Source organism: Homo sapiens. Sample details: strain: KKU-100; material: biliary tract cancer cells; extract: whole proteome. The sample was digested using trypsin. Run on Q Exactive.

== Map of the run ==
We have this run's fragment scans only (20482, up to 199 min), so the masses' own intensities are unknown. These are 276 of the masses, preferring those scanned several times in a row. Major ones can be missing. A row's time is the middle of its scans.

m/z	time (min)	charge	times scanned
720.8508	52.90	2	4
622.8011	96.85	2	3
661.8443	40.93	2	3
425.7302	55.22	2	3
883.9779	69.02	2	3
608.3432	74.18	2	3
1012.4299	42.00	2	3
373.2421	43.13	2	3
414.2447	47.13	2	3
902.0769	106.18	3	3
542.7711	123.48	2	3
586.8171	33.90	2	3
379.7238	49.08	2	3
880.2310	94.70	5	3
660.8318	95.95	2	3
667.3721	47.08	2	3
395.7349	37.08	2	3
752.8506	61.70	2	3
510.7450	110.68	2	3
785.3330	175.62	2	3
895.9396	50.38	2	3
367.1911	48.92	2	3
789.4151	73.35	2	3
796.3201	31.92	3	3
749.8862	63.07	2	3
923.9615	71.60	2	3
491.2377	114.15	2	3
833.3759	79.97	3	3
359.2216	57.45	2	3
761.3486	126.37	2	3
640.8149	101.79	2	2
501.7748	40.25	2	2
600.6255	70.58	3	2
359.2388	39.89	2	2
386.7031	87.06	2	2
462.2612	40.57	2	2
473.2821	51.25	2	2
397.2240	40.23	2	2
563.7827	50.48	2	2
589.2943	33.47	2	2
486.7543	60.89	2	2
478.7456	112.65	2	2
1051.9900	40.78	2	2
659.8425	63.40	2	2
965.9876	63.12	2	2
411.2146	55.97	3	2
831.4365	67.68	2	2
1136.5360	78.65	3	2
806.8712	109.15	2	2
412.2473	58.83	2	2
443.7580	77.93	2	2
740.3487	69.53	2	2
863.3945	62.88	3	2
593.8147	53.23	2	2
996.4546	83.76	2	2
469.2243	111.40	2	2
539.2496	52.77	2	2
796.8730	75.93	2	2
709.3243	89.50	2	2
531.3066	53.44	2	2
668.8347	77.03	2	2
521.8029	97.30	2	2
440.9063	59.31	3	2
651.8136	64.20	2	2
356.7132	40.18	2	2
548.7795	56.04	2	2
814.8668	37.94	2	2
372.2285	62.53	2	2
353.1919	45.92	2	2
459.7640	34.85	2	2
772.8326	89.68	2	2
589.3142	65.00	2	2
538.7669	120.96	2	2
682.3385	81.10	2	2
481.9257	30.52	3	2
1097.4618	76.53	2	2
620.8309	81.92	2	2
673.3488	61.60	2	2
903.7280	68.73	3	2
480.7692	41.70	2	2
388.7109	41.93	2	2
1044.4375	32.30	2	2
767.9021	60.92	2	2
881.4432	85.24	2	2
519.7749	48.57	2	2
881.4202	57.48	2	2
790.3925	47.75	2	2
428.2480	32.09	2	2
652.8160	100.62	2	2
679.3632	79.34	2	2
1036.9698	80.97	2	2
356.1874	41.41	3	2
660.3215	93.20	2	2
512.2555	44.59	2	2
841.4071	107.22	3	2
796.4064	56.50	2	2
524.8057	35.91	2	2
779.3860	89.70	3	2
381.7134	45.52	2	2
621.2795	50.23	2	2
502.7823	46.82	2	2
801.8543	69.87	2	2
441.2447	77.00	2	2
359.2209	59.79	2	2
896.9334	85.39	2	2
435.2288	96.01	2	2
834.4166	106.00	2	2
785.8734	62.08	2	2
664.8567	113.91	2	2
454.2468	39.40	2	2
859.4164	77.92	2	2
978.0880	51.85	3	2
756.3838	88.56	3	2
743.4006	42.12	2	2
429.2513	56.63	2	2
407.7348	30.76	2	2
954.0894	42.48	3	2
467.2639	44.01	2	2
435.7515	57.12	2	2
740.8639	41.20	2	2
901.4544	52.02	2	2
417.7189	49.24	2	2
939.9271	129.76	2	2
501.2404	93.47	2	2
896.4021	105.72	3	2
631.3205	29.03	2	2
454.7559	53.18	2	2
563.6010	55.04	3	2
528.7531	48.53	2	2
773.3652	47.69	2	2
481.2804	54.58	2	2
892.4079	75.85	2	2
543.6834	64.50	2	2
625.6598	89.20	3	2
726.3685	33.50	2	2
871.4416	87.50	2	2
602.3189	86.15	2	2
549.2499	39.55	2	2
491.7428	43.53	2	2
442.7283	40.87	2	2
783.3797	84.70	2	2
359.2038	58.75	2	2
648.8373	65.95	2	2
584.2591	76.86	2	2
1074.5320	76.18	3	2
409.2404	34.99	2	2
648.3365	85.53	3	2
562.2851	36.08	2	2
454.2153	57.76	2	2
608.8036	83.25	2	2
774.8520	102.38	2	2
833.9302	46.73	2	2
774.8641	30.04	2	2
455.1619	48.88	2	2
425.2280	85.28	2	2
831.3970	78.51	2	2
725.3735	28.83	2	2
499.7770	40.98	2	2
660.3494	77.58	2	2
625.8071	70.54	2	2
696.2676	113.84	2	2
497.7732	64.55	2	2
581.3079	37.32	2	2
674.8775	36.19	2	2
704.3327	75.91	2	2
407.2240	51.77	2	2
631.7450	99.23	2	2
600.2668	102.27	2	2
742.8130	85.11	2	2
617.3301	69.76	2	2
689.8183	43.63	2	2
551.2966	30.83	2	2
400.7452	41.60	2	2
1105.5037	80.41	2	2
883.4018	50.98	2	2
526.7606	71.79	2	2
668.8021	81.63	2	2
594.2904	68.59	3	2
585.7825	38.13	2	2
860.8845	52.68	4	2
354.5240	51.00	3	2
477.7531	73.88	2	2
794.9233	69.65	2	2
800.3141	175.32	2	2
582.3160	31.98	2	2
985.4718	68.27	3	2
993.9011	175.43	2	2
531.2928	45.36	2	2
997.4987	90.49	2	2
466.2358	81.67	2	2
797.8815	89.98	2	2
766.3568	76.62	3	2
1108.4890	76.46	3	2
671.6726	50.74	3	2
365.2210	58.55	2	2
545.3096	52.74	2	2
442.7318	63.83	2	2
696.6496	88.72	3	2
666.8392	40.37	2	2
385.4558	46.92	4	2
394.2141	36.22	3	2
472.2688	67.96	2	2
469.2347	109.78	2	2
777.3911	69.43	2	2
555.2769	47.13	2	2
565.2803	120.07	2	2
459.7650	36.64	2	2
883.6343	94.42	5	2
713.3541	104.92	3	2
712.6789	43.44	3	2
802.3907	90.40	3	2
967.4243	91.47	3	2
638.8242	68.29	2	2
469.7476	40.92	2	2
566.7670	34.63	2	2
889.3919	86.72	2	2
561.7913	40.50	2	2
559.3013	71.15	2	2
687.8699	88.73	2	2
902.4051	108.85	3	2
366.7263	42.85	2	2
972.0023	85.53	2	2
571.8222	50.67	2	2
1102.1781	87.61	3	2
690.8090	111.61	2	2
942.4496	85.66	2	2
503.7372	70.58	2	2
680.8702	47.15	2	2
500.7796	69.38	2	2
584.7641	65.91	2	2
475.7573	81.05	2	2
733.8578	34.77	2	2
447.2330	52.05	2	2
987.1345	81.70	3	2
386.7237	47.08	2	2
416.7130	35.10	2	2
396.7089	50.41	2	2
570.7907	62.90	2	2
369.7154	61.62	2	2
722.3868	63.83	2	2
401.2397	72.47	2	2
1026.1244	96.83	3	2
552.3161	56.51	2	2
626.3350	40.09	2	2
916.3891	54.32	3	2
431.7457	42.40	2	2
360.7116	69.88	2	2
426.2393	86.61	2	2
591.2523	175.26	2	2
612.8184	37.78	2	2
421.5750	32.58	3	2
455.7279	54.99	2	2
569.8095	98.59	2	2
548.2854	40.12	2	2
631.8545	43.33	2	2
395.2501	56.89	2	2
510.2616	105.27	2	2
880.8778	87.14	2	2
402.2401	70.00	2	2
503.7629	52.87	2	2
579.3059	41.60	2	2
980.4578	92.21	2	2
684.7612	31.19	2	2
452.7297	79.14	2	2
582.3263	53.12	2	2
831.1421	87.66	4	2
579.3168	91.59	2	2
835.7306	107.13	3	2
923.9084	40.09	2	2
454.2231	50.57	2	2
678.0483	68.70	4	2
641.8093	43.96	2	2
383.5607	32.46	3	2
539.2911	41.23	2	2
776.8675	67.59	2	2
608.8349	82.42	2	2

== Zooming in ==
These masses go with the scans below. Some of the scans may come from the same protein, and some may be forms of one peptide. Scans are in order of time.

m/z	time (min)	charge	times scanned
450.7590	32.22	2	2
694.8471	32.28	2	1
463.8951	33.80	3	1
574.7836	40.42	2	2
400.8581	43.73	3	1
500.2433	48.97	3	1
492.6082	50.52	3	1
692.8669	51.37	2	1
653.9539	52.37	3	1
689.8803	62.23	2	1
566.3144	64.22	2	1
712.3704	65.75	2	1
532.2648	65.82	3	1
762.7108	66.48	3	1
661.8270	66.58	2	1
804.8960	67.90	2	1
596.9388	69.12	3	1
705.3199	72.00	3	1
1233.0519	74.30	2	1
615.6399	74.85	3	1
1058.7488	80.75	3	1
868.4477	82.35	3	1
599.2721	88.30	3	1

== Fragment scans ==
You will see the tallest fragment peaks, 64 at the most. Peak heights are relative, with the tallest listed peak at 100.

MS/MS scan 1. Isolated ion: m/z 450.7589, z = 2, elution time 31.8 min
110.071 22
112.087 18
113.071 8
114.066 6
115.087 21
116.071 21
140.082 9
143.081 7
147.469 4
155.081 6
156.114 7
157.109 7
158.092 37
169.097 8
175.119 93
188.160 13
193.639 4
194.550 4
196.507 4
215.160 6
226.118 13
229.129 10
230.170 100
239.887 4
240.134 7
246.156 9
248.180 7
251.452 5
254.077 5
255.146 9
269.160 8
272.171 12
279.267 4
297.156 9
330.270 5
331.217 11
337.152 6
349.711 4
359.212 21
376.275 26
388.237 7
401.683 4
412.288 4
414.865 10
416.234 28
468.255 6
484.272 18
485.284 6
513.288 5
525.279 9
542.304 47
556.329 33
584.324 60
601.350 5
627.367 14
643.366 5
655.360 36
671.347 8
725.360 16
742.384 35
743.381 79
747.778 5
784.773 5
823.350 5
First choice: [TMT6plex]-EGPAAAR [almost certain]
Protein: Protein transport protein Sec16A (SEC16A, O15027)
Ion assignments:
- 112.087: R-NH3 immonium
- 157.109: y1-H2O
- 158.092: y1-NH3
- 175.119: y1
- 226.118: internal-GPA
- 229.129: y2-NH3
- 230.170: cleaved tag
- 240.134: internal-PAA
- 246.156: y2
- 297.156: internal-GPAA
- 331.217: a1
- 359.212: b1
- 416.234: b2
- 468.255: y5-NH3
- 485.284: y5
- 513.288: b3
- 525.279: y6-NH3
- 542.304: y6
- 556.329: a4
- 584.324: b4
- 627.367: a5
- 655.360: b5

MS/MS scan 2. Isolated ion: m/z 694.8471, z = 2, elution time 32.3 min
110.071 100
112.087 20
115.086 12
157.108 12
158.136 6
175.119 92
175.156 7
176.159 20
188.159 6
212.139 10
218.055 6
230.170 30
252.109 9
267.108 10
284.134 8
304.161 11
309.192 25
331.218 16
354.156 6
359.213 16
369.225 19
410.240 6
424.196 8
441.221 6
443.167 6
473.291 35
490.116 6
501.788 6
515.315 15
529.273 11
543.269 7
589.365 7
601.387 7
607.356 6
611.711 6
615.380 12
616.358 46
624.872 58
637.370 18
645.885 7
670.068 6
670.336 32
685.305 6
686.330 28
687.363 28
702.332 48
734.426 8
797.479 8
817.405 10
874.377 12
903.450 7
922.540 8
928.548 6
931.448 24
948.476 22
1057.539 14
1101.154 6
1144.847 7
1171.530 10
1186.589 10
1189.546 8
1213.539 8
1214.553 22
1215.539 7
First choice: [TMT6plex]-ERGDFNHER [almost certain]
Protein: Sodium/potassium-transporting ATPase subunit beta-1 (ATP1B1, P05026)
Ion assignments:
- 110.071: H immonium
- 112.087: R-NH3 immonium
- 157.108: y1-H2O
- 175.119: y1
- 230.170: cleaved tag
- 252.109: internal-NH
- 267.108: internal-HE
- 304.161: y2
- 331.218: a1
- 359.213: b1
- 424.196: y3-NH3
- 441.221: y3
- 515.315: b2
- 543.269: b7++
- 670.336: b4-NH3
- 685.305: y5-NH3
- 686.330: precursor-NH3++
- 687.363: b4
- 702.332: y5
- 817.405: b5-NH3
- 874.377: y7
- 931.448: b6-NH3
- 948.476: b6

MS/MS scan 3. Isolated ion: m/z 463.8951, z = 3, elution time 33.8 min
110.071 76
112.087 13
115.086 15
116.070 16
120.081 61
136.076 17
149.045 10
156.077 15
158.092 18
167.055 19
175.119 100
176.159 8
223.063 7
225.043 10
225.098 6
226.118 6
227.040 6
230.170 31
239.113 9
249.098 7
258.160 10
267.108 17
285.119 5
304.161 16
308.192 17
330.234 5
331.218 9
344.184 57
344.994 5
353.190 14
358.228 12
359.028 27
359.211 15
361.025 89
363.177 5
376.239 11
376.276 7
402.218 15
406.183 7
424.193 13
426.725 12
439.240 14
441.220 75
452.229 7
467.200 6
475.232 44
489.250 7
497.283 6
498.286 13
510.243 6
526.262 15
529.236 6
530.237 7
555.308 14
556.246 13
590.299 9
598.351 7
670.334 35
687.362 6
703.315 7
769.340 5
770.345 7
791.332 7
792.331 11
Against scan 2, this peptide measures about 0.98 Da heavier. Shared peaks include that scan's b1, b4, y1, y2 and y3. Moved by the same mass: scan 2's y5 to 703.315.
First choice: [TMT6plex]-ERGDFN[Deamidated]HER [almost certain]
Protein: Sodium/potassium-transporting ATPase subunit beta-1 (ATP1B1, P05026)
Ion assignments:
- 110.071: H immonium
- 112.087: R-NH3 immonium
- 120.081: F immonium
- 158.092: y1-NH3
- 175.119: y1
- 230.170: cleaved tag
- 239.113: internal-HE-CO
- 249.098: internal-HE-H2O
- 258.160: b2++
- 267.108: internal-HE
- 304.161: y2
- 331.218: a1
- 344.184: b4++
- 359.211: b1
- 424.193: y3-NH3
- 441.220: y3
- 475.232: b6++
- 498.286: b2-NH3
- 555.308: b3-NH3
- 556.246: y4
- 670.334: b4-NH3
- 687.362: b4
- 703.315: y5

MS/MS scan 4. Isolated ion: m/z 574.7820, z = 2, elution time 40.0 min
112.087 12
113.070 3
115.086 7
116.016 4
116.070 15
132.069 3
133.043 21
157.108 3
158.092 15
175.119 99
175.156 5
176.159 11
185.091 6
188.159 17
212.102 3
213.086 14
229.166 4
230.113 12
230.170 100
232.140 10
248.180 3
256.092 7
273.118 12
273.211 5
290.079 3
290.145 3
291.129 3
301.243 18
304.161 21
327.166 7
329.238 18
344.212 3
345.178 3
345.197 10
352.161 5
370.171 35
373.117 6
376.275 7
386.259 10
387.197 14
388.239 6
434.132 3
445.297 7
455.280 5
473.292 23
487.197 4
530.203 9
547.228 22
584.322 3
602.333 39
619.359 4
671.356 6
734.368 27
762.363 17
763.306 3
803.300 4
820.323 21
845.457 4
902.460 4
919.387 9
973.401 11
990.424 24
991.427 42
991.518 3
First choice: [TMT6plex]-VGSEC[Carbamidomethyl]PDR [almost certain]
Protein: Isoform 3 of Polyadenylate-binding protein 4 (PABPC4, Q13310-3)
Ion assignments:
- 112.087: R-NH3 immonium
- 133.043: C(cam) immonium
- 157.108: y1-H2O
- 158.092: y1-NH3
- 175.119: y1
- 185.091: internal-PD-CO
- 213.086: internal-PD
- 230.170: cleaved tag
- 273.118: y2-NH3
- 290.079: internal-EC[Carbamidomethyl]
- 290.145: y2
- 301.243: a1
- 329.238: b1
- 370.171: y3-NH3
- 373.117: internal-C[Carbamidomethyl]PD
- 386.259: b2
- 387.197: y3
- 434.132: internal-GSEC[Carbamidomethyl]
- 445.297: a3
- 455.280: b3-H2O
- 473.292: b3
- 530.203: y4-NH3
- 547.228: y4
- 584.322: b4-H2O
- 602.333: b4
- 734.368: a5
- 762.363: b5
- 763.306: y6
- 803.300: y7-NH3
- 820.323: y7

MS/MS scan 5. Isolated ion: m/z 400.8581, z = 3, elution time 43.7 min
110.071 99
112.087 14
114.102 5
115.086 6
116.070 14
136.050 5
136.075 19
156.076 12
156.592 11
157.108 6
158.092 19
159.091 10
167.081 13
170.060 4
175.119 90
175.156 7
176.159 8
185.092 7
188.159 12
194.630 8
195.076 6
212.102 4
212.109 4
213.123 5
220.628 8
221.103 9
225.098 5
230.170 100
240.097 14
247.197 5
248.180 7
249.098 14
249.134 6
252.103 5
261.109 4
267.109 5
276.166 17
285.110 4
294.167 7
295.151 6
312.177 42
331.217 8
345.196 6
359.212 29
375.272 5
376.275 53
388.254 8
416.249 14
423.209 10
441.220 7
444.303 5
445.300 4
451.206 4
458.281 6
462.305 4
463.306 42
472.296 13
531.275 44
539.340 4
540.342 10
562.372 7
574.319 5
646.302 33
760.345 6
First choice: [TMT6plex]-WDDNEHR [almost certain]
Protein: Phospholipase D1 (PLD1, Q13393)
Ion assignments:
- 110.071: H immonium
- 112.087: R-NH3 immonium
- 156.592: y2++
- 157.108: y1-H2O
- 158.092: y1-NH3
- 159.091: W immonium
- 175.119: y1
- 212.109: y3-H2O++
- 230.170: cleaved tag
- 249.098: internal-EH-H2O
- 267.109: internal-EH
- 294.167: y2-H2O
- 295.151: y2-NH3
- 312.177: y2
- 388.254: a1
- 416.249: b1
- 423.209: y3-H2O
- 441.220: y3
- 531.275: b2
- 646.302: b3
- 760.345: b4

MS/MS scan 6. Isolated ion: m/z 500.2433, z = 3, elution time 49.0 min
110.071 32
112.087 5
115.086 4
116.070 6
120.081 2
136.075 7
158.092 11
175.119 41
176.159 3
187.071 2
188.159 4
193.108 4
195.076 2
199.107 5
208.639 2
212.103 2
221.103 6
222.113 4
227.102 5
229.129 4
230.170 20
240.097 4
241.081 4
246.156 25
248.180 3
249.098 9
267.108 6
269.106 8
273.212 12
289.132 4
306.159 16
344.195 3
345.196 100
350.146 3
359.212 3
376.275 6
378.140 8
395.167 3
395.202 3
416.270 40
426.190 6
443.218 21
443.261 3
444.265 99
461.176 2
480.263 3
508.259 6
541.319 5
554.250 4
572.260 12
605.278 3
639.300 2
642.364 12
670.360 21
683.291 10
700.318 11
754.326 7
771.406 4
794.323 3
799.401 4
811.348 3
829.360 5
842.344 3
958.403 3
First choice: [TMT6plex]-DVPEEQEHMR [almost certain]
Protein: 1-acyl-sn-glycerol-3-phosphate acyltransferase epsilon (AGPAT5, Q9NUQ2)
Ion assignments:
- 110.071: H immonium
- 112.087: R-NH3 immonium
- 158.092: y1-NH3
- 175.119: y1
- 199.107: internal-PE-CO
- 222.113: y3++
- 227.102: internal-PE
- 230.170: cleaved tag
- 249.098: internal-EH-H2O
- 267.108: internal-EH
- 269.106: internal-HM
- 289.132: y2-NH3
- 306.159: y2
- 345.196: b1
- 395.167: internal-QEH
- 416.270: a2
- 426.190: y3-NH3
- 443.218: y3
- 444.265: b2
- 541.319: b3
- 554.250: y4-H2O
- 572.260: y4
- 642.364: a4
- 670.360: b4
- 683.291: y5-NH3
- 700.318: y5
- 771.406: a5
- 799.401: b5
- 811.348: y6-H2O
- 829.360: y6
- 958.403: y7

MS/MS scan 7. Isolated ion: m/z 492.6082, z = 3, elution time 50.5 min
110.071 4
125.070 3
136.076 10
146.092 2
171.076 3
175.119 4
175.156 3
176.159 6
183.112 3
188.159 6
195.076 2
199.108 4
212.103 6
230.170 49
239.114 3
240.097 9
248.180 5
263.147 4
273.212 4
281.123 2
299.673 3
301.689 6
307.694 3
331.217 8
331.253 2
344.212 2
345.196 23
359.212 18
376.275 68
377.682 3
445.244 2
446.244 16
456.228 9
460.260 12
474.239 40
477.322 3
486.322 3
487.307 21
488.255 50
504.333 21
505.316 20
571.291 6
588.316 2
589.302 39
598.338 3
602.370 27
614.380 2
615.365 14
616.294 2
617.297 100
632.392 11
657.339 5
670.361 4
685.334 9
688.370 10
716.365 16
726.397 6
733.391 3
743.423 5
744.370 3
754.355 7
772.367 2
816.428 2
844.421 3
First choice: [TMT6plex]-EEEVQQQK[TMT6plex] [almost certain]
Protein: FAS-associated factor 2 (FAF2, Q96CS3)
Ion assignments:
- 230.170: cleaved tag
- 331.217: a1
- 359.212: b1
- 376.275: y1
- 460.260: a2
- 486.322: y2-H2O
- 487.307: y2-NH3
- 488.255: b2
- 504.333: y2
- 589.302: a3
- 614.380: y3-H2O
- 615.365: y3-NH3
- 617.297: b3
- 632.392: y3
- 688.370: a4
- 716.365: b4
- 743.423: y4-NH3
- 816.428: a5
- 844.421: b5

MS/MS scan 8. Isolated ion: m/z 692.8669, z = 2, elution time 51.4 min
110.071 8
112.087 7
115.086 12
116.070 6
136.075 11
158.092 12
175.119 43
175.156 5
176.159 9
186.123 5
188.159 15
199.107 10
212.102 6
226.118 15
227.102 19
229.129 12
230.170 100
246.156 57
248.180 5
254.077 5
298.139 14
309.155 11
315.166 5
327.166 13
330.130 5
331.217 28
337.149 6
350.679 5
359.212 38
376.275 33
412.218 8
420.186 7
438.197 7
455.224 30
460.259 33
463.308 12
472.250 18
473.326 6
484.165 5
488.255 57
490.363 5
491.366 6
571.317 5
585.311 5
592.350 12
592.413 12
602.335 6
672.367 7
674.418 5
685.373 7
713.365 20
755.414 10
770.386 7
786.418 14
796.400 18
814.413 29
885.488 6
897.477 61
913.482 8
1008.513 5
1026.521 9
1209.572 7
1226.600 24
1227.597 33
First choice: [TMT6plex]-EEPQTVPEAR [almost certain]
Protein: Transcription factor JunB (JUNB, P17275)
Ion assignments:
- 112.087: R-NH3 immonium
- 158.092: y1-NH3
- 175.119: y1
- 199.107: internal-EP-CO
- 226.118: internal-PQ
- 227.102: internal-EP
- 229.129: y2-NH3
- 230.170: cleaved tag
- 246.156: y2
- 298.139: internal-PEA
- 309.155: internal-PQT-H2O
- 327.166: internal-PQT
- 331.217: a1
- 359.212: b1
- 455.224: y4-NH3
- 460.259: a2
- 472.250: y4
- 488.255: b2
- 571.317: y5
- 585.311: b3
- 672.367: y6
- 685.373: a4
- 713.365: b4
- 786.418: a5
- 796.400: b5-H2O
- 814.413: b5
- 885.488: a6
- 897.477: y8
- 913.482: b6
- 1008.513: y9-H2O
- 1026.521: y9

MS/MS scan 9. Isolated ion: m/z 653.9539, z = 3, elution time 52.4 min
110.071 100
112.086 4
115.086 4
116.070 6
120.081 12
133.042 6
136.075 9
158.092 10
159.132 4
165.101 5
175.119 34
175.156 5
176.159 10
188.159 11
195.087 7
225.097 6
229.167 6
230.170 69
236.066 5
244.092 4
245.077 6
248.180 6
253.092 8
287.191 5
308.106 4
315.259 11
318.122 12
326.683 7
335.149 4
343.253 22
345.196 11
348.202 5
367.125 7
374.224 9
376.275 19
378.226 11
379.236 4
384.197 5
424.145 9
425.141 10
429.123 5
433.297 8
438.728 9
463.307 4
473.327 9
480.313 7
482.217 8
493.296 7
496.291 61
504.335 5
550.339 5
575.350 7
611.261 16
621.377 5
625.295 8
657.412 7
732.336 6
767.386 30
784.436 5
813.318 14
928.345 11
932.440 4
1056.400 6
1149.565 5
First choice: [TMT6plex]-LHGDDHQDSDEFC[Carbamidomethyl]R [almost certain]
Protein: FAS-associated factor 2 (FAF2, Q96CS3)
Ion assignments:
- 110.071: H immonium
- 112.086: R-NH3 immonium
- 120.081: F immonium
- 133.042: C(cam) immonium
- 158.092: y1-NH3
- 175.119: y1
- 195.087: internal-HG
- 225.097: internal-DH-CO
- 230.170: cleaved tag
- 244.092: internal-QD
- 245.077: internal-DE
- 253.092: internal-DH
- 308.106: internal-FC[Carbamidomethyl]
- 315.259: a1
- 318.122: y2-NH3
- 326.683: b4++
- 335.149: y2
- 343.253: b1
- 384.197: b5++
- 425.141: internal-HGDD
- 480.313: b2
- 482.217: y3
- 611.261: y4
- 767.386: b5
- 813.318: y6
- 928.345: y7
- 1056.400: y8

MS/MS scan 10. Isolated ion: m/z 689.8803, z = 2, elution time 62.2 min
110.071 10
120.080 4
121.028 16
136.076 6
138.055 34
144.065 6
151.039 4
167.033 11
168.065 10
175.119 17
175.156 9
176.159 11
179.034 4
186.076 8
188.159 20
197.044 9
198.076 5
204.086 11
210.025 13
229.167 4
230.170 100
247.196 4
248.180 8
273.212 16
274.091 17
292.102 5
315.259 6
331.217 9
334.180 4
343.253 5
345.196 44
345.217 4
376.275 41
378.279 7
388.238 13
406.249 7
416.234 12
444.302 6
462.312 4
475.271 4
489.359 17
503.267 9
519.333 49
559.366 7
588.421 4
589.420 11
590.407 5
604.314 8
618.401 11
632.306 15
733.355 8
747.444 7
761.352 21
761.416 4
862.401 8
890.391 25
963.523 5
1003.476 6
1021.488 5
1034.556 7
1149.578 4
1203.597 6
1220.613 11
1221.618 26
First choice: [TMT6plex]-DASEEELK[TMT6plex] [almost certain]
Protein: DnaJ homolog subfamily C member 21 (DNAJC21, Q5F1R6)
Ion assignments:
- 230.170: cleaved tag
- 345.196: b1
- 376.275: y1
- 388.238: a2
- 416.234: b2
- 475.271: a3
- 489.359: y2
- 503.267: b3
- 604.314: a4
- 618.401: y3
- 632.306: b4
- 733.355: a5
- 747.444: y4
- 761.352: b5
- 862.401: a6
- 890.391: b6
- 963.523: y6
- 1003.476: b7
- 1034.556: y7

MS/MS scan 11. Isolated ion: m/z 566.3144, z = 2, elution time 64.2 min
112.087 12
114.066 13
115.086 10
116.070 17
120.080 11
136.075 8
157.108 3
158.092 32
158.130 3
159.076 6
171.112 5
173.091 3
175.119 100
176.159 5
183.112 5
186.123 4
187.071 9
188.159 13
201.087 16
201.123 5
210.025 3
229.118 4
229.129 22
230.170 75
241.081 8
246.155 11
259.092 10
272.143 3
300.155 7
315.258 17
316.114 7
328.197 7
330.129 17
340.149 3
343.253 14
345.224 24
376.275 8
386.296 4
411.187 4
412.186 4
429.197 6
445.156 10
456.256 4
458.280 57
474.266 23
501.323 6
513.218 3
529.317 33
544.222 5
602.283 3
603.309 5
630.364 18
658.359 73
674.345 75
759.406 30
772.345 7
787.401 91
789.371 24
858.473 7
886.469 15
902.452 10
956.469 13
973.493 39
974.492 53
First choice: [TMT6plex]-LDAEEVAR [almost certain]
Protein: NADPH:adrenodoxin oxidoreductase, mitochondrial (FDXR, P22570)
Ion assignments:
- 112.087: R-NH3 immonium
- 157.108: y1-H2O
- 158.092: y1-NH3
- 159.076: internal-DA-CO
- 171.112: internal-VA
- 173.091: internal-AE-CO
- 175.119: y1
- 187.071: internal-DA
- 201.087: internal-AE
- 201.123: internal-EV-CO
- 229.118: internal-EV
- 229.129: y2-NH3
- 230.170: cleaved tag
- 241.081: internal-EE-H2O
- 246.155: y2
- 259.092: internal-EE
- 300.155: internal-EVA
- 315.258: a1
- 316.114: internal-DAE
- 328.197: y3-NH3
- 330.129: internal-AEE
- 343.253: b1
- 345.224: y3
- 429.197: internal-AEEV
- 445.156: internal-DAEE
- 456.256: y4-H2O
- 458.280: b2
- 474.266: y4
- 501.323: a3
- 529.317: b3
- 603.309: y5
- 630.364: a4
- 658.359: b4
- 674.345: y6
- 759.406: a5
- 772.345: y7-NH3
- 787.401: b5
- 789.371: y7
- 858.473: a6
- 886.469: b6

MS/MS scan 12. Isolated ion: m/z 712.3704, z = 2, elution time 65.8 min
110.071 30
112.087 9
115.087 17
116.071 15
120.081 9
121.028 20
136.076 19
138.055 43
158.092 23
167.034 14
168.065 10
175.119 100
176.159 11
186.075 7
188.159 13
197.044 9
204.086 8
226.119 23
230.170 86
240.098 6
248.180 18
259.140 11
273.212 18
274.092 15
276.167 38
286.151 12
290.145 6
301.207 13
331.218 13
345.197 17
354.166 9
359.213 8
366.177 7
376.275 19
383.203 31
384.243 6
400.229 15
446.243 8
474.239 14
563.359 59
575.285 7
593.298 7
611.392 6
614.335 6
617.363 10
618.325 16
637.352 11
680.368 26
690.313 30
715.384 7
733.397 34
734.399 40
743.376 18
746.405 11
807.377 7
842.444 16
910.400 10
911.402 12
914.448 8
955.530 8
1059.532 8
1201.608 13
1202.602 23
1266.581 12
First choice: [TMT6plex]-AM[Oxidation]ETEVLETR [almost certain]
Protein: Cleavage stimulation factor subunit 2 tau variant (CSTF2T, Q9H0L4)
Ion assignments:
- 112.087: R-NH3 immonium
- 158.092: y1-NH3
- 175.119: y1
- 230.170: cleaved tag
- 259.140: y2-NH3
- 273.212: a1
- 276.167: y2
- 301.207: b1
- 384.243: b2-CH4SO
- 614.335: b4-CH4SO
- 617.363: y5
- 680.368: precursor-CH4SO++
- 743.376: b5-CH4SO
- 746.405: y6
- 807.377: b5
- 842.444: b6-CH4SO
- 955.530: b7-CH4SO
- 1059.532: y9-CH4SO

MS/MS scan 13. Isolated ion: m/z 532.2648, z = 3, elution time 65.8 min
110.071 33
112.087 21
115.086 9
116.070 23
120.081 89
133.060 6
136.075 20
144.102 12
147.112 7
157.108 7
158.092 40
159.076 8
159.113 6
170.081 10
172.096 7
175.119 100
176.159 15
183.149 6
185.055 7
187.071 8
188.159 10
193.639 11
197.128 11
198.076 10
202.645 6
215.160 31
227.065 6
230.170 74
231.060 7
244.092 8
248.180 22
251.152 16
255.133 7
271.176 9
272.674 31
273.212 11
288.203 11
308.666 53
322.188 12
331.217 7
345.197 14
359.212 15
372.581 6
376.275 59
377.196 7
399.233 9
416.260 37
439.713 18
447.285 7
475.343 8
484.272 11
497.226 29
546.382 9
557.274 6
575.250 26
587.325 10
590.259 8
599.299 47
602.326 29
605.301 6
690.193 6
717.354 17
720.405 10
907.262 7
First choice: [TMT6plex]-RDDFDDADQLR [highly likely]
Protein: NEDD4 family-interacting protein 1 (NDFIP1, Q9BT67)
Ion assignments:
- 112.087: R-NH3 immonium
- 120.081: F immonium
- 157.108: y1-H2O
- 158.092: y1-NH3
- 159.076: internal-DA-CO
- 175.119: y1
- 187.071: internal-DA
- 193.639: b1++
- 230.170: cleaved tag
- 231.060: internal-DD
- 244.092: internal-DQ
- 251.152: b2++
- 271.176: y2-NH3
- 288.203: y2
- 308.666: b3++
- 399.233: y3-NH3
- 416.260: y3
- 439.713: b5++
- 484.272: b2-NH3
- 497.226: b6++
- 590.259: b8++
- 599.299: b3-NH3
- 602.326: y5
- 717.354: y6

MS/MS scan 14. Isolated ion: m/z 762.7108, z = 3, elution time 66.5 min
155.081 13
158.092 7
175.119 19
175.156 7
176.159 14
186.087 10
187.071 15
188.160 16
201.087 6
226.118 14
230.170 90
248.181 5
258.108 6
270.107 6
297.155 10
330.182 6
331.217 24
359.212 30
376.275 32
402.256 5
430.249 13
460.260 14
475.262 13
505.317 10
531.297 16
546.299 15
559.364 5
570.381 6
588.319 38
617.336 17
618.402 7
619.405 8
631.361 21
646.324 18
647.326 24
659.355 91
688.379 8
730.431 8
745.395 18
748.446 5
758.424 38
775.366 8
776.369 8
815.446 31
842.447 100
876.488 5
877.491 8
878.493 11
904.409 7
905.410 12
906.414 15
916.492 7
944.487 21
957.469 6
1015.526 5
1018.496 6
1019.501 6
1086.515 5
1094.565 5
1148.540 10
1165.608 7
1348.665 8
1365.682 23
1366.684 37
First choice: [TMT6plex]-TEAGAVGEAGGAEDPGAAAGGSVR [almost certain]
Protein: Nonsense-mediated mRNA decay factor SMG8 (SMG8, Q8ND04)
Ion assignments:
- 155.081: internal-PG
- 158.092: y1-NH3
- 175.119: y1
- 186.087: internal-AGG
- 187.071: internal-GE
- 201.087: internal-EA
- 226.118: internal-PGA
- 230.170: cleaved tag
- 258.108: internal-EAG
- 270.107: internal-DPG
- 297.155: internal-PGAA
- 331.217: b1
- 460.260: b2
- 475.262: y5
- 531.297: b3
- 546.299: y6
- 588.319: b4
- 617.336: y7
- 631.361: a5
- 659.355: b5
- 688.379: y8
- 730.431: a6
- 745.395: y9
- 758.424: b6
- 815.446: b7
- 842.447: y10
- 916.492: a8
- 944.487: b8
- 957.469: y11
- 1015.526: b9
- 1086.515: y12

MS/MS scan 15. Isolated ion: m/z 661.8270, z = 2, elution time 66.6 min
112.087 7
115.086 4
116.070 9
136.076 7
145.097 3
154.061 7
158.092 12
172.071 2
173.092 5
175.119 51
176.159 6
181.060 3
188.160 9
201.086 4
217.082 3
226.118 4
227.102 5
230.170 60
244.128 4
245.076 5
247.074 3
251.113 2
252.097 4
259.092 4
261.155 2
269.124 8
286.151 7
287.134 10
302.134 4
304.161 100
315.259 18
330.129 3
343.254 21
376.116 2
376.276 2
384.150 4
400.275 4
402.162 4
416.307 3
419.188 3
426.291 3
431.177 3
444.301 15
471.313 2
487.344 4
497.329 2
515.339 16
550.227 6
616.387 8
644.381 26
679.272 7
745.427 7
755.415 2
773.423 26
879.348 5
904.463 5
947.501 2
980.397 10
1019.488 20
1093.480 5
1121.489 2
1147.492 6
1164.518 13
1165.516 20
First choice: [TMT6plex]-LTAEEMDER [almost certain]
Protein: Ras GTPase-activating-like protein IQGAP1 (IQGAP1, P46940)
Ion assignments:
- 112.087: R-NH3 immonium
- 145.097: internal-TA-CO
- 158.092: y1-NH3
- 173.092: internal-TA
- 175.119: y1
- 201.086: internal-AE
- 217.082: internal-DE-CO
- 230.170: cleaved tag
- 245.076: internal-DE
- 247.074: internal-MD
- 259.092: internal-EE
- 286.151: y2-H2O
- 287.134: y2-NH3
- 302.134: internal-TAE
- 304.161: y2
- 315.259: a1
- 330.129: internal-AEE
- 343.254: b1
- 376.116: internal-EMD
- 402.162: y3-NH3
- 416.307: a2
- 419.188: y3
- 426.291: b2-H2O
- 431.177: y7-H2O++
- 444.301: b2
- 487.344: a3
- 497.329: b3-H2O
- 515.339: b3
- 550.227: y4
- 616.387: a4
- 644.381: b4
- 679.272: y5
- 745.427: a5
- 755.415: b5-H2O
- 773.423: b5
- 879.348: y7
- 904.463: b6
- 980.397: y8
- 1019.488: b7

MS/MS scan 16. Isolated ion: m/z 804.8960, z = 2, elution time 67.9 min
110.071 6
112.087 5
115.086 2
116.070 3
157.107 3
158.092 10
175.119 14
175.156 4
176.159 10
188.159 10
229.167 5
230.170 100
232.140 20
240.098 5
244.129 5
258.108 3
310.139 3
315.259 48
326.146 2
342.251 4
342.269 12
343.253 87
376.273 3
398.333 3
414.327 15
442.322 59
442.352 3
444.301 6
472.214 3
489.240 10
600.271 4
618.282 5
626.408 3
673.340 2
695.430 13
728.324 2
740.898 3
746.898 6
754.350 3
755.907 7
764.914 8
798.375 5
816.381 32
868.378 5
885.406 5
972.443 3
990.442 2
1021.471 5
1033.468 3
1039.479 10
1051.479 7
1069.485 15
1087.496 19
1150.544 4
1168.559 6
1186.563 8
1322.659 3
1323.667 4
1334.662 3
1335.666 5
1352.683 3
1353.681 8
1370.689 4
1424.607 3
First choice: [TMT6plex]-IVPSS[Phospho]PTEQEGR [almost certain]
Protein: TP53-binding protein 1 (TP53BP1, Q12888)
Ion assignments:
- 112.087: R-NH3 immonium
- 157.107: y1-H2O
- 158.092: y1-NH3
- 175.119: y1
- 230.170: cleaved tag
- 232.140: y2
- 240.098: internal-EQ-H2O
- 258.108: internal-EQ
- 315.259: a1
- 343.253: b1
- 414.327: a2
- 442.322: b2
- 472.214: y4-NH3
- 489.240: y4
- 600.271: y5-H2O
- 618.282: y5
- 626.408: b4
- 695.430: b5-H3PO4
- 755.907: precursor-H3PO4++
- 798.375: y7-H2O
- 816.381: y7
- 885.406: y8-H3PO4
- 972.443: y9-H3PO4
- 1069.485: y10-H3PO4
- 1168.559: y11-H3PO4

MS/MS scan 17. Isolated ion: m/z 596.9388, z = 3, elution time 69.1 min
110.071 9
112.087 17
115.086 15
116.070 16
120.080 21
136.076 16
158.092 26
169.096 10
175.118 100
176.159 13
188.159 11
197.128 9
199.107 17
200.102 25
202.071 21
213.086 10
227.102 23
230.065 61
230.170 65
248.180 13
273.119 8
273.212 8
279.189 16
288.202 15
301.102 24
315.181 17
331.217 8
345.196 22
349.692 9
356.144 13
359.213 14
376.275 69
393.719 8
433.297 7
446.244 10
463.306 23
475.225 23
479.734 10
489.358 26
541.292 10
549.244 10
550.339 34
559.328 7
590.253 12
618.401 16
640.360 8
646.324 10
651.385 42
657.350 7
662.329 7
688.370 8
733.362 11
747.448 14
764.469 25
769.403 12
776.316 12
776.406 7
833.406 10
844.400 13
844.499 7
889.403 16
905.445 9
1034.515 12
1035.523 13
First choice: [TMT6plex]-RQDS[Phospho]MEALQMDR [almost certain]
Protein: TRAF3-interacting protein 1 (TRAF3IP1, Q8TDR0)
Ion assignments:
- 112.087: R-NH3 immonium
- 158.092: y1-NH3
- 175.118: y1
- 230.170: cleaved tag
- 273.119: y2-NH3
- 315.181: b3++
- 349.692: b4-H3PO4++
- 479.734: b6-H3PO4++
- 549.244: y4
- 662.329: y5
- 733.362: y6
- 844.400: y7-H2O

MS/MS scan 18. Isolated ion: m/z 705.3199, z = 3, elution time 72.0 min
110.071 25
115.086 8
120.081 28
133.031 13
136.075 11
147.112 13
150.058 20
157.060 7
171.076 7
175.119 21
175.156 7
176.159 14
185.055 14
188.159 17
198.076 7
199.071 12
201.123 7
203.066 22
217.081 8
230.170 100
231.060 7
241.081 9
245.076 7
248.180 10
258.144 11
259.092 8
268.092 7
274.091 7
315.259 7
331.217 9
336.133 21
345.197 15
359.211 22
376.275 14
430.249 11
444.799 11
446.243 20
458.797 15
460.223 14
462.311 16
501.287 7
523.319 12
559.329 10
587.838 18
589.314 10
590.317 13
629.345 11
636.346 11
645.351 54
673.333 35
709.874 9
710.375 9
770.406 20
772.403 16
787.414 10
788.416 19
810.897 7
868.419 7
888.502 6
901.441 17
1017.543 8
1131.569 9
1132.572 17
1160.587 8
First choice: [TMT6plex]-ESLK[TMT6plex]EEDESDDDNM [almost certain]
Protein: Proteasome subunit alpha type-3 (PSMA3, P25788)
Ion assignments:
- 150.058: y1
- 230.170: cleaved tag
- 331.217: a1
- 359.211: b1
- 446.243: b2
- 458.797: b4++
- 523.319: b5++
- 559.329: b3
- 587.838: b6++
- 636.346: b7-H2O++
- 645.351: b7++
- 709.874: b8++
- 710.375: b8++ iso1
- 810.897: b10++
- 868.419: b11++

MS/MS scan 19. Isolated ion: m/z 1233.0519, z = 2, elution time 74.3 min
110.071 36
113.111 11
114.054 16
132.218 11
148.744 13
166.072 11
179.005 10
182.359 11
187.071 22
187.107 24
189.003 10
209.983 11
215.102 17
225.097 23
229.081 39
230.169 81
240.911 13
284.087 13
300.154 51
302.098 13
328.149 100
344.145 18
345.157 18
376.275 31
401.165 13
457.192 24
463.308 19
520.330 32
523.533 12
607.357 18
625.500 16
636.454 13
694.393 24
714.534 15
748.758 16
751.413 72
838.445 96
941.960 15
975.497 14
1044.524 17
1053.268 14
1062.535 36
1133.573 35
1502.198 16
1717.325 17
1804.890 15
First choice: [Acetyl]-ADVEDGEETC[Carbamidomethyl]ALASHSGSSGSK[TMT6plex] [almost certain]
Protein: RING-box protein 2 (RNF7, Q9UBF6)
Ion assignments:
- 110.071: H immonium
- 114.054: b1
- 187.071: internal-GE
- 187.107: internal-DV-CO
- 215.102: internal-DV
- 225.097: internal-SH
- 229.081: b2
- 230.169: cleaved tag
- 284.087: internal-EDG-H2O
- 300.154: a3
- 302.098: internal-EDG
- 328.149: b3
- 344.145: internal-DVE
- 345.157: internal-C[Carbamidomethyl]AL
- 376.275: y1
- 401.165: internal-VEDG
- 457.192: b4
- 463.308: y2
- 520.330: y3
- 607.357: y4
- 694.393: y5
- 751.413: y6
- 838.445: y7
- 975.497: y8
- 1044.524: y9-H2O
- 1062.535: y9
- 1133.573: y10

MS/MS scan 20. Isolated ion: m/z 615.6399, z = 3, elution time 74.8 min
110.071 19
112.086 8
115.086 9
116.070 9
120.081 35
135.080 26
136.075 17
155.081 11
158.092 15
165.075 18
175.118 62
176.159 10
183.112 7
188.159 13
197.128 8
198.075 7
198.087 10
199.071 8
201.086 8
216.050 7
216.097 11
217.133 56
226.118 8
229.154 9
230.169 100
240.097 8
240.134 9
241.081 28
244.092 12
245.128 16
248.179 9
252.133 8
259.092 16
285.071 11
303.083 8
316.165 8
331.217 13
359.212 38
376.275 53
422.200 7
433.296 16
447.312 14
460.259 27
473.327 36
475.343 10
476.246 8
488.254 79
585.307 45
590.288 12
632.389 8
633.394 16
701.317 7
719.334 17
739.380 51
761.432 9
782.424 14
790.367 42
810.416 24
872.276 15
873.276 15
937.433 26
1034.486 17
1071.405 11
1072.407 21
First choice: [TMT6plex]-EEPPGAPFAENTAER at M+1 [almost certain]
Protein: Histone-lysine N-methyltransferase SETD1A (SETD1A, O15047)
Ion assignments:
- 112.086: R-NH3 immonium
- 120.081: F immonium
- 155.081: internal-PG
- 158.092: y1-NH3
- 175.118: y1
- 198.087: internal-NT-H2O
- 201.086: internal-AE
- 216.097: internal-NT
- 217.133: internal-PF-CO
- 226.118: internal-PGA
- 230.169: cleaved tag
- 244.092: internal-EN
- 245.128: internal-PF
- 252.133: internal-PPG
- 316.165: internal-APF
- 331.217: a1
- 359.212: b1
- 460.259: a2
- 476.246: y4
- 488.254: b2
- 585.307: b3
- 590.288: y5
- 701.317: y6-H2O
- 719.334: y6
- 739.380: b5
- 782.424: a6
- 790.367: y7
- 810.416: b6
- 937.433: y8
- 1034.486: y9

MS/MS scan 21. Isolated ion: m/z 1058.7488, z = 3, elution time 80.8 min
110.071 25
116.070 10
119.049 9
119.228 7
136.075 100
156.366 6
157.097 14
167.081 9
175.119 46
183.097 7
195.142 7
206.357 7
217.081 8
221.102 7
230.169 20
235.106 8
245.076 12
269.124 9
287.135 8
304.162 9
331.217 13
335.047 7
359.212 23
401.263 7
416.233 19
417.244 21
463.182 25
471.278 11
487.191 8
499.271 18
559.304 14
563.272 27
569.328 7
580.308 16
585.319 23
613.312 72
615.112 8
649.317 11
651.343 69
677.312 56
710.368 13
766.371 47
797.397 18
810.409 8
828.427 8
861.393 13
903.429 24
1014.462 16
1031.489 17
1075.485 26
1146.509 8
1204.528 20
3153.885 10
First choice: [TMT6plex]-EGM[Oxidation]NPSYDEYADS[Phospho]DEDQHDAYLER [about even] / [TMT6plex]-EGM[Oxidation]NPSY[Phospho]DEYADSDEDQHDAYLER [less likely] / [TMT6plex]-EGM[Oxidation]NPSYDEY[Phospho]ADSDEDQHDAYLER [less likely]
The doubt is over which residue is modified.
Protein: FACT complex subunit SSRP1 (SSRP1, Q08945)
Ion assignments (best match):
- 110.071: H immonium
- 136.075: Y immonium
- 175.119: y1
- 217.081: internal-DE-CO
- 230.169: cleaved tag
- 235.106: internal-YA
- 245.076: internal-DE
- 287.135: y2-NH3
- 304.162: y2
- 331.217: a1
- 359.212: b1
- 416.233: b2
- 417.244: y3
- 463.182: internal-PSYD
- 487.191: internal-HDAY
- 499.271: b3-CH4SO
- 563.272: b3
- 580.308: y4
- 613.312: b4-CH4SO
- 649.317: a4
- 651.343: y5
- 677.312: b4
- 710.368: b5-CH4SO
- 766.371: y6
- 797.397: b6-CH4SO
- 861.393: b6
- 903.429: y7
- 1014.462: y8-NH3
- 1031.489: y8
- 1075.485: b8-CH4SO
- 1146.509: y9
- 1204.528: b9-CH4SO

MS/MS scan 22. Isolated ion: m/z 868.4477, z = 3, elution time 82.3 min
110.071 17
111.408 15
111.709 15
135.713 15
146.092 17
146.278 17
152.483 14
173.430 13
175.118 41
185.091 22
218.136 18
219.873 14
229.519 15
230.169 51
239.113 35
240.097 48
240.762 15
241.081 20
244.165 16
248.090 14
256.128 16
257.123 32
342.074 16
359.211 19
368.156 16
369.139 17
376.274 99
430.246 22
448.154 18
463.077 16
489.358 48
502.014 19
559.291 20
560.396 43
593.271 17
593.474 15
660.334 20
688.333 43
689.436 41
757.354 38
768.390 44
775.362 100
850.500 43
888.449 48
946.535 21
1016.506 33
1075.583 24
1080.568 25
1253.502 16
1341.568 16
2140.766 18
First choice: [TMT6plex]-EAEESLQQQQQEQEEALK[TMT6plex] [almost certain]
Protein: GRIP1-associated protein 1 (GRIPAP1, Q4V328)
Ion assignments:
- 230.169: cleaved tag
- 257.123: internal-QQ
- 359.211: b1
- 376.274: y1
- 430.246: b2
- 489.358: y2
- 559.291: b3
- 560.396: y3
- 660.334: a4
- 688.333: b4
- 689.436: y4
- 757.354: b5-H2O
- 775.362: b5
- 888.449: b6
- 946.535: y6
- 1016.506: b7
- 1075.583: y7

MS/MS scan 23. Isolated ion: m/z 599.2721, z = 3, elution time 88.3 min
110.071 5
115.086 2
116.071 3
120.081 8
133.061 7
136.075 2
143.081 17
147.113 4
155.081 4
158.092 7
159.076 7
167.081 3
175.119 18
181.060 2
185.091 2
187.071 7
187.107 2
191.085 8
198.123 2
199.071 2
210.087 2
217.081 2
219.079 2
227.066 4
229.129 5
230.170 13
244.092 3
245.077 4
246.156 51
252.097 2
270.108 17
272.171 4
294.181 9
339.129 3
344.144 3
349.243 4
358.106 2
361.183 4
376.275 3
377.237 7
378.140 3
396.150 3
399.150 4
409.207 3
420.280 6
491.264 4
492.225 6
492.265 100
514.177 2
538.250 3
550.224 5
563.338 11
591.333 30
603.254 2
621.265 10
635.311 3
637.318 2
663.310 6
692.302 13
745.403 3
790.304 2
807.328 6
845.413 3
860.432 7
First choice: [TMT6plex]-FDVPGDEN[Deamidated]AEMDAR [almost certain]
Protein: Ras GTPase-activating-like protein IQGAP1 (IQGAP1, P46940)
Ion assignments:
- 120.081: F immonium
- 155.081: internal-PG
- 158.092: y1-NH3
- 159.076: internal-N[Deamidated]A-CO
- 175.119: y1
- 187.071: internal-N[Deamidated]A
- 217.081: internal-DE-CO
- 227.066: internal-DE-H2O
- 229.129: y2-NH3
- 230.170: cleaved tag
- 245.077: internal-DE
- 246.156: y2
- 270.108: internal-PGD
- 349.243: a1
- 361.183: y3
- 377.237: b1
- 399.150: internal-PGDE
- 492.225: y4
- 492.265: b2
- 514.177: internal-PGDEN[Deamidated]
- 563.338: a3
- 591.333: b3
- 603.254: y5-H2O
- 621.265: y5
- 692.302: y6
- 745.403: b5
- 790.304: y7-NH3
- 807.328: y7
- 860.432: b6

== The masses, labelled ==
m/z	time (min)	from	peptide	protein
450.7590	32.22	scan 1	[TMT6plex]-EGPAAAR	SEC16A
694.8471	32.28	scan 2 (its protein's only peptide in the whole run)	[TMT6plex]-ERGDFNHER	ATP1B1 (rests on one peptide)
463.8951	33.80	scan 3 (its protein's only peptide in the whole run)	[TMT6plex]-ERGDFN[Deamidated]HER	ATP1B1 (rests on one peptide)
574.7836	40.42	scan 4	[TMT6plex]-VGSEC[Carbamidomethyl]PDR	PABPC4
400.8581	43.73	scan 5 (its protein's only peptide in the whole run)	[TMT6plex]-WDDNEHR	PLD1 (rests on one peptide)
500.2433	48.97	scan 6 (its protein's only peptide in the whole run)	[TMT6plex]-DVPEEQEHMR	AGPAT5 (rests on one peptide)
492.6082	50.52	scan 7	[TMT6plex]-EEEVQQQK[TMT6plex]	FAF2
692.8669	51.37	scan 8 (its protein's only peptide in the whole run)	[TMT6plex]-EEPQTVPEAR	JUNB (rests on one peptide)
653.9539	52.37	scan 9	[TMT6plex]-LHGDDHQDSDEFC[Carbamidomethyl]R	FAF2
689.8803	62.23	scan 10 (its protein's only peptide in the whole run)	[TMT6plex]-DASEEELK[TMT6plex]	DNAJC21 (rests on one peptide)
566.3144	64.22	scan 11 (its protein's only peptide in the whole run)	[TMT6plex]-LDAEEVAR	FDXR (rests on one peptide)
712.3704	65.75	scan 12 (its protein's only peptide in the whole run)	[TMT6plex]-AM[Oxidation]ETEVLETR	CSTF2T (rests on one peptide)
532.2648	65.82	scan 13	[TMT6plex]-RDDFDDADQLR	NDFIP1
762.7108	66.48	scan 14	[TMT6plex]-TEAGAVGEAGGAEDPGAAAGGSVR	SMG8
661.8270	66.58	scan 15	[TMT6plex]-LTAEEMDER	IQGAP1
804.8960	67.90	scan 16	[TMT6plex]-IVPSS[Phospho]PTEQEGR	TP53BP1
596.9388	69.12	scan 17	[TMT6plex]-RQDS[Phospho]MEALQMDR	TRAF3IP1
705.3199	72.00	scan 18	[TMT6plex]-ESLK[TMT6plex]EEDESDDDNM	PSMA3
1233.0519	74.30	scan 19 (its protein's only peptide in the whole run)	[Acetyl]-ADVEDGEETC[Carbamidomethyl]ALASHSGSSGSK[TMT6plex]	RNF7 (rests on one peptide)
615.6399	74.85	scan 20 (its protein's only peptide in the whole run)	[TMT6plex]-EEPPGAPFAENTAER at M+1	SETD1A (rests on one peptide)
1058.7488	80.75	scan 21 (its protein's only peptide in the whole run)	[TMT6plex]-EGM[Oxidation]NPSYDEYADS[Phospho]DEDQHDAYLER (site uncertain)	SSRP1 (rests on one peptide)
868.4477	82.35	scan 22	[TMT6plex]-EAEESLQQQQQEQEEALK[TMT6plex]	GRIPAP1
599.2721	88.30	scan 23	[TMT6plex]-FDVPGDEN[Deamidated]AEMDAR	IQGAP1

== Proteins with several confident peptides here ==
- Scans 7 and 9: 2 peptides of FAS-associated factor 2 (FAF2, Q96CS3). These scans cover residues 177-190 and 322-329 of its 445 residues.
- Scans 15 and 23: 2 peptides of Ras GTPase-activating-like protein IQGAP1 (IQGAP1, P46940). These scans cover residues 26-34 and 1369-1382 of its 1657 residues.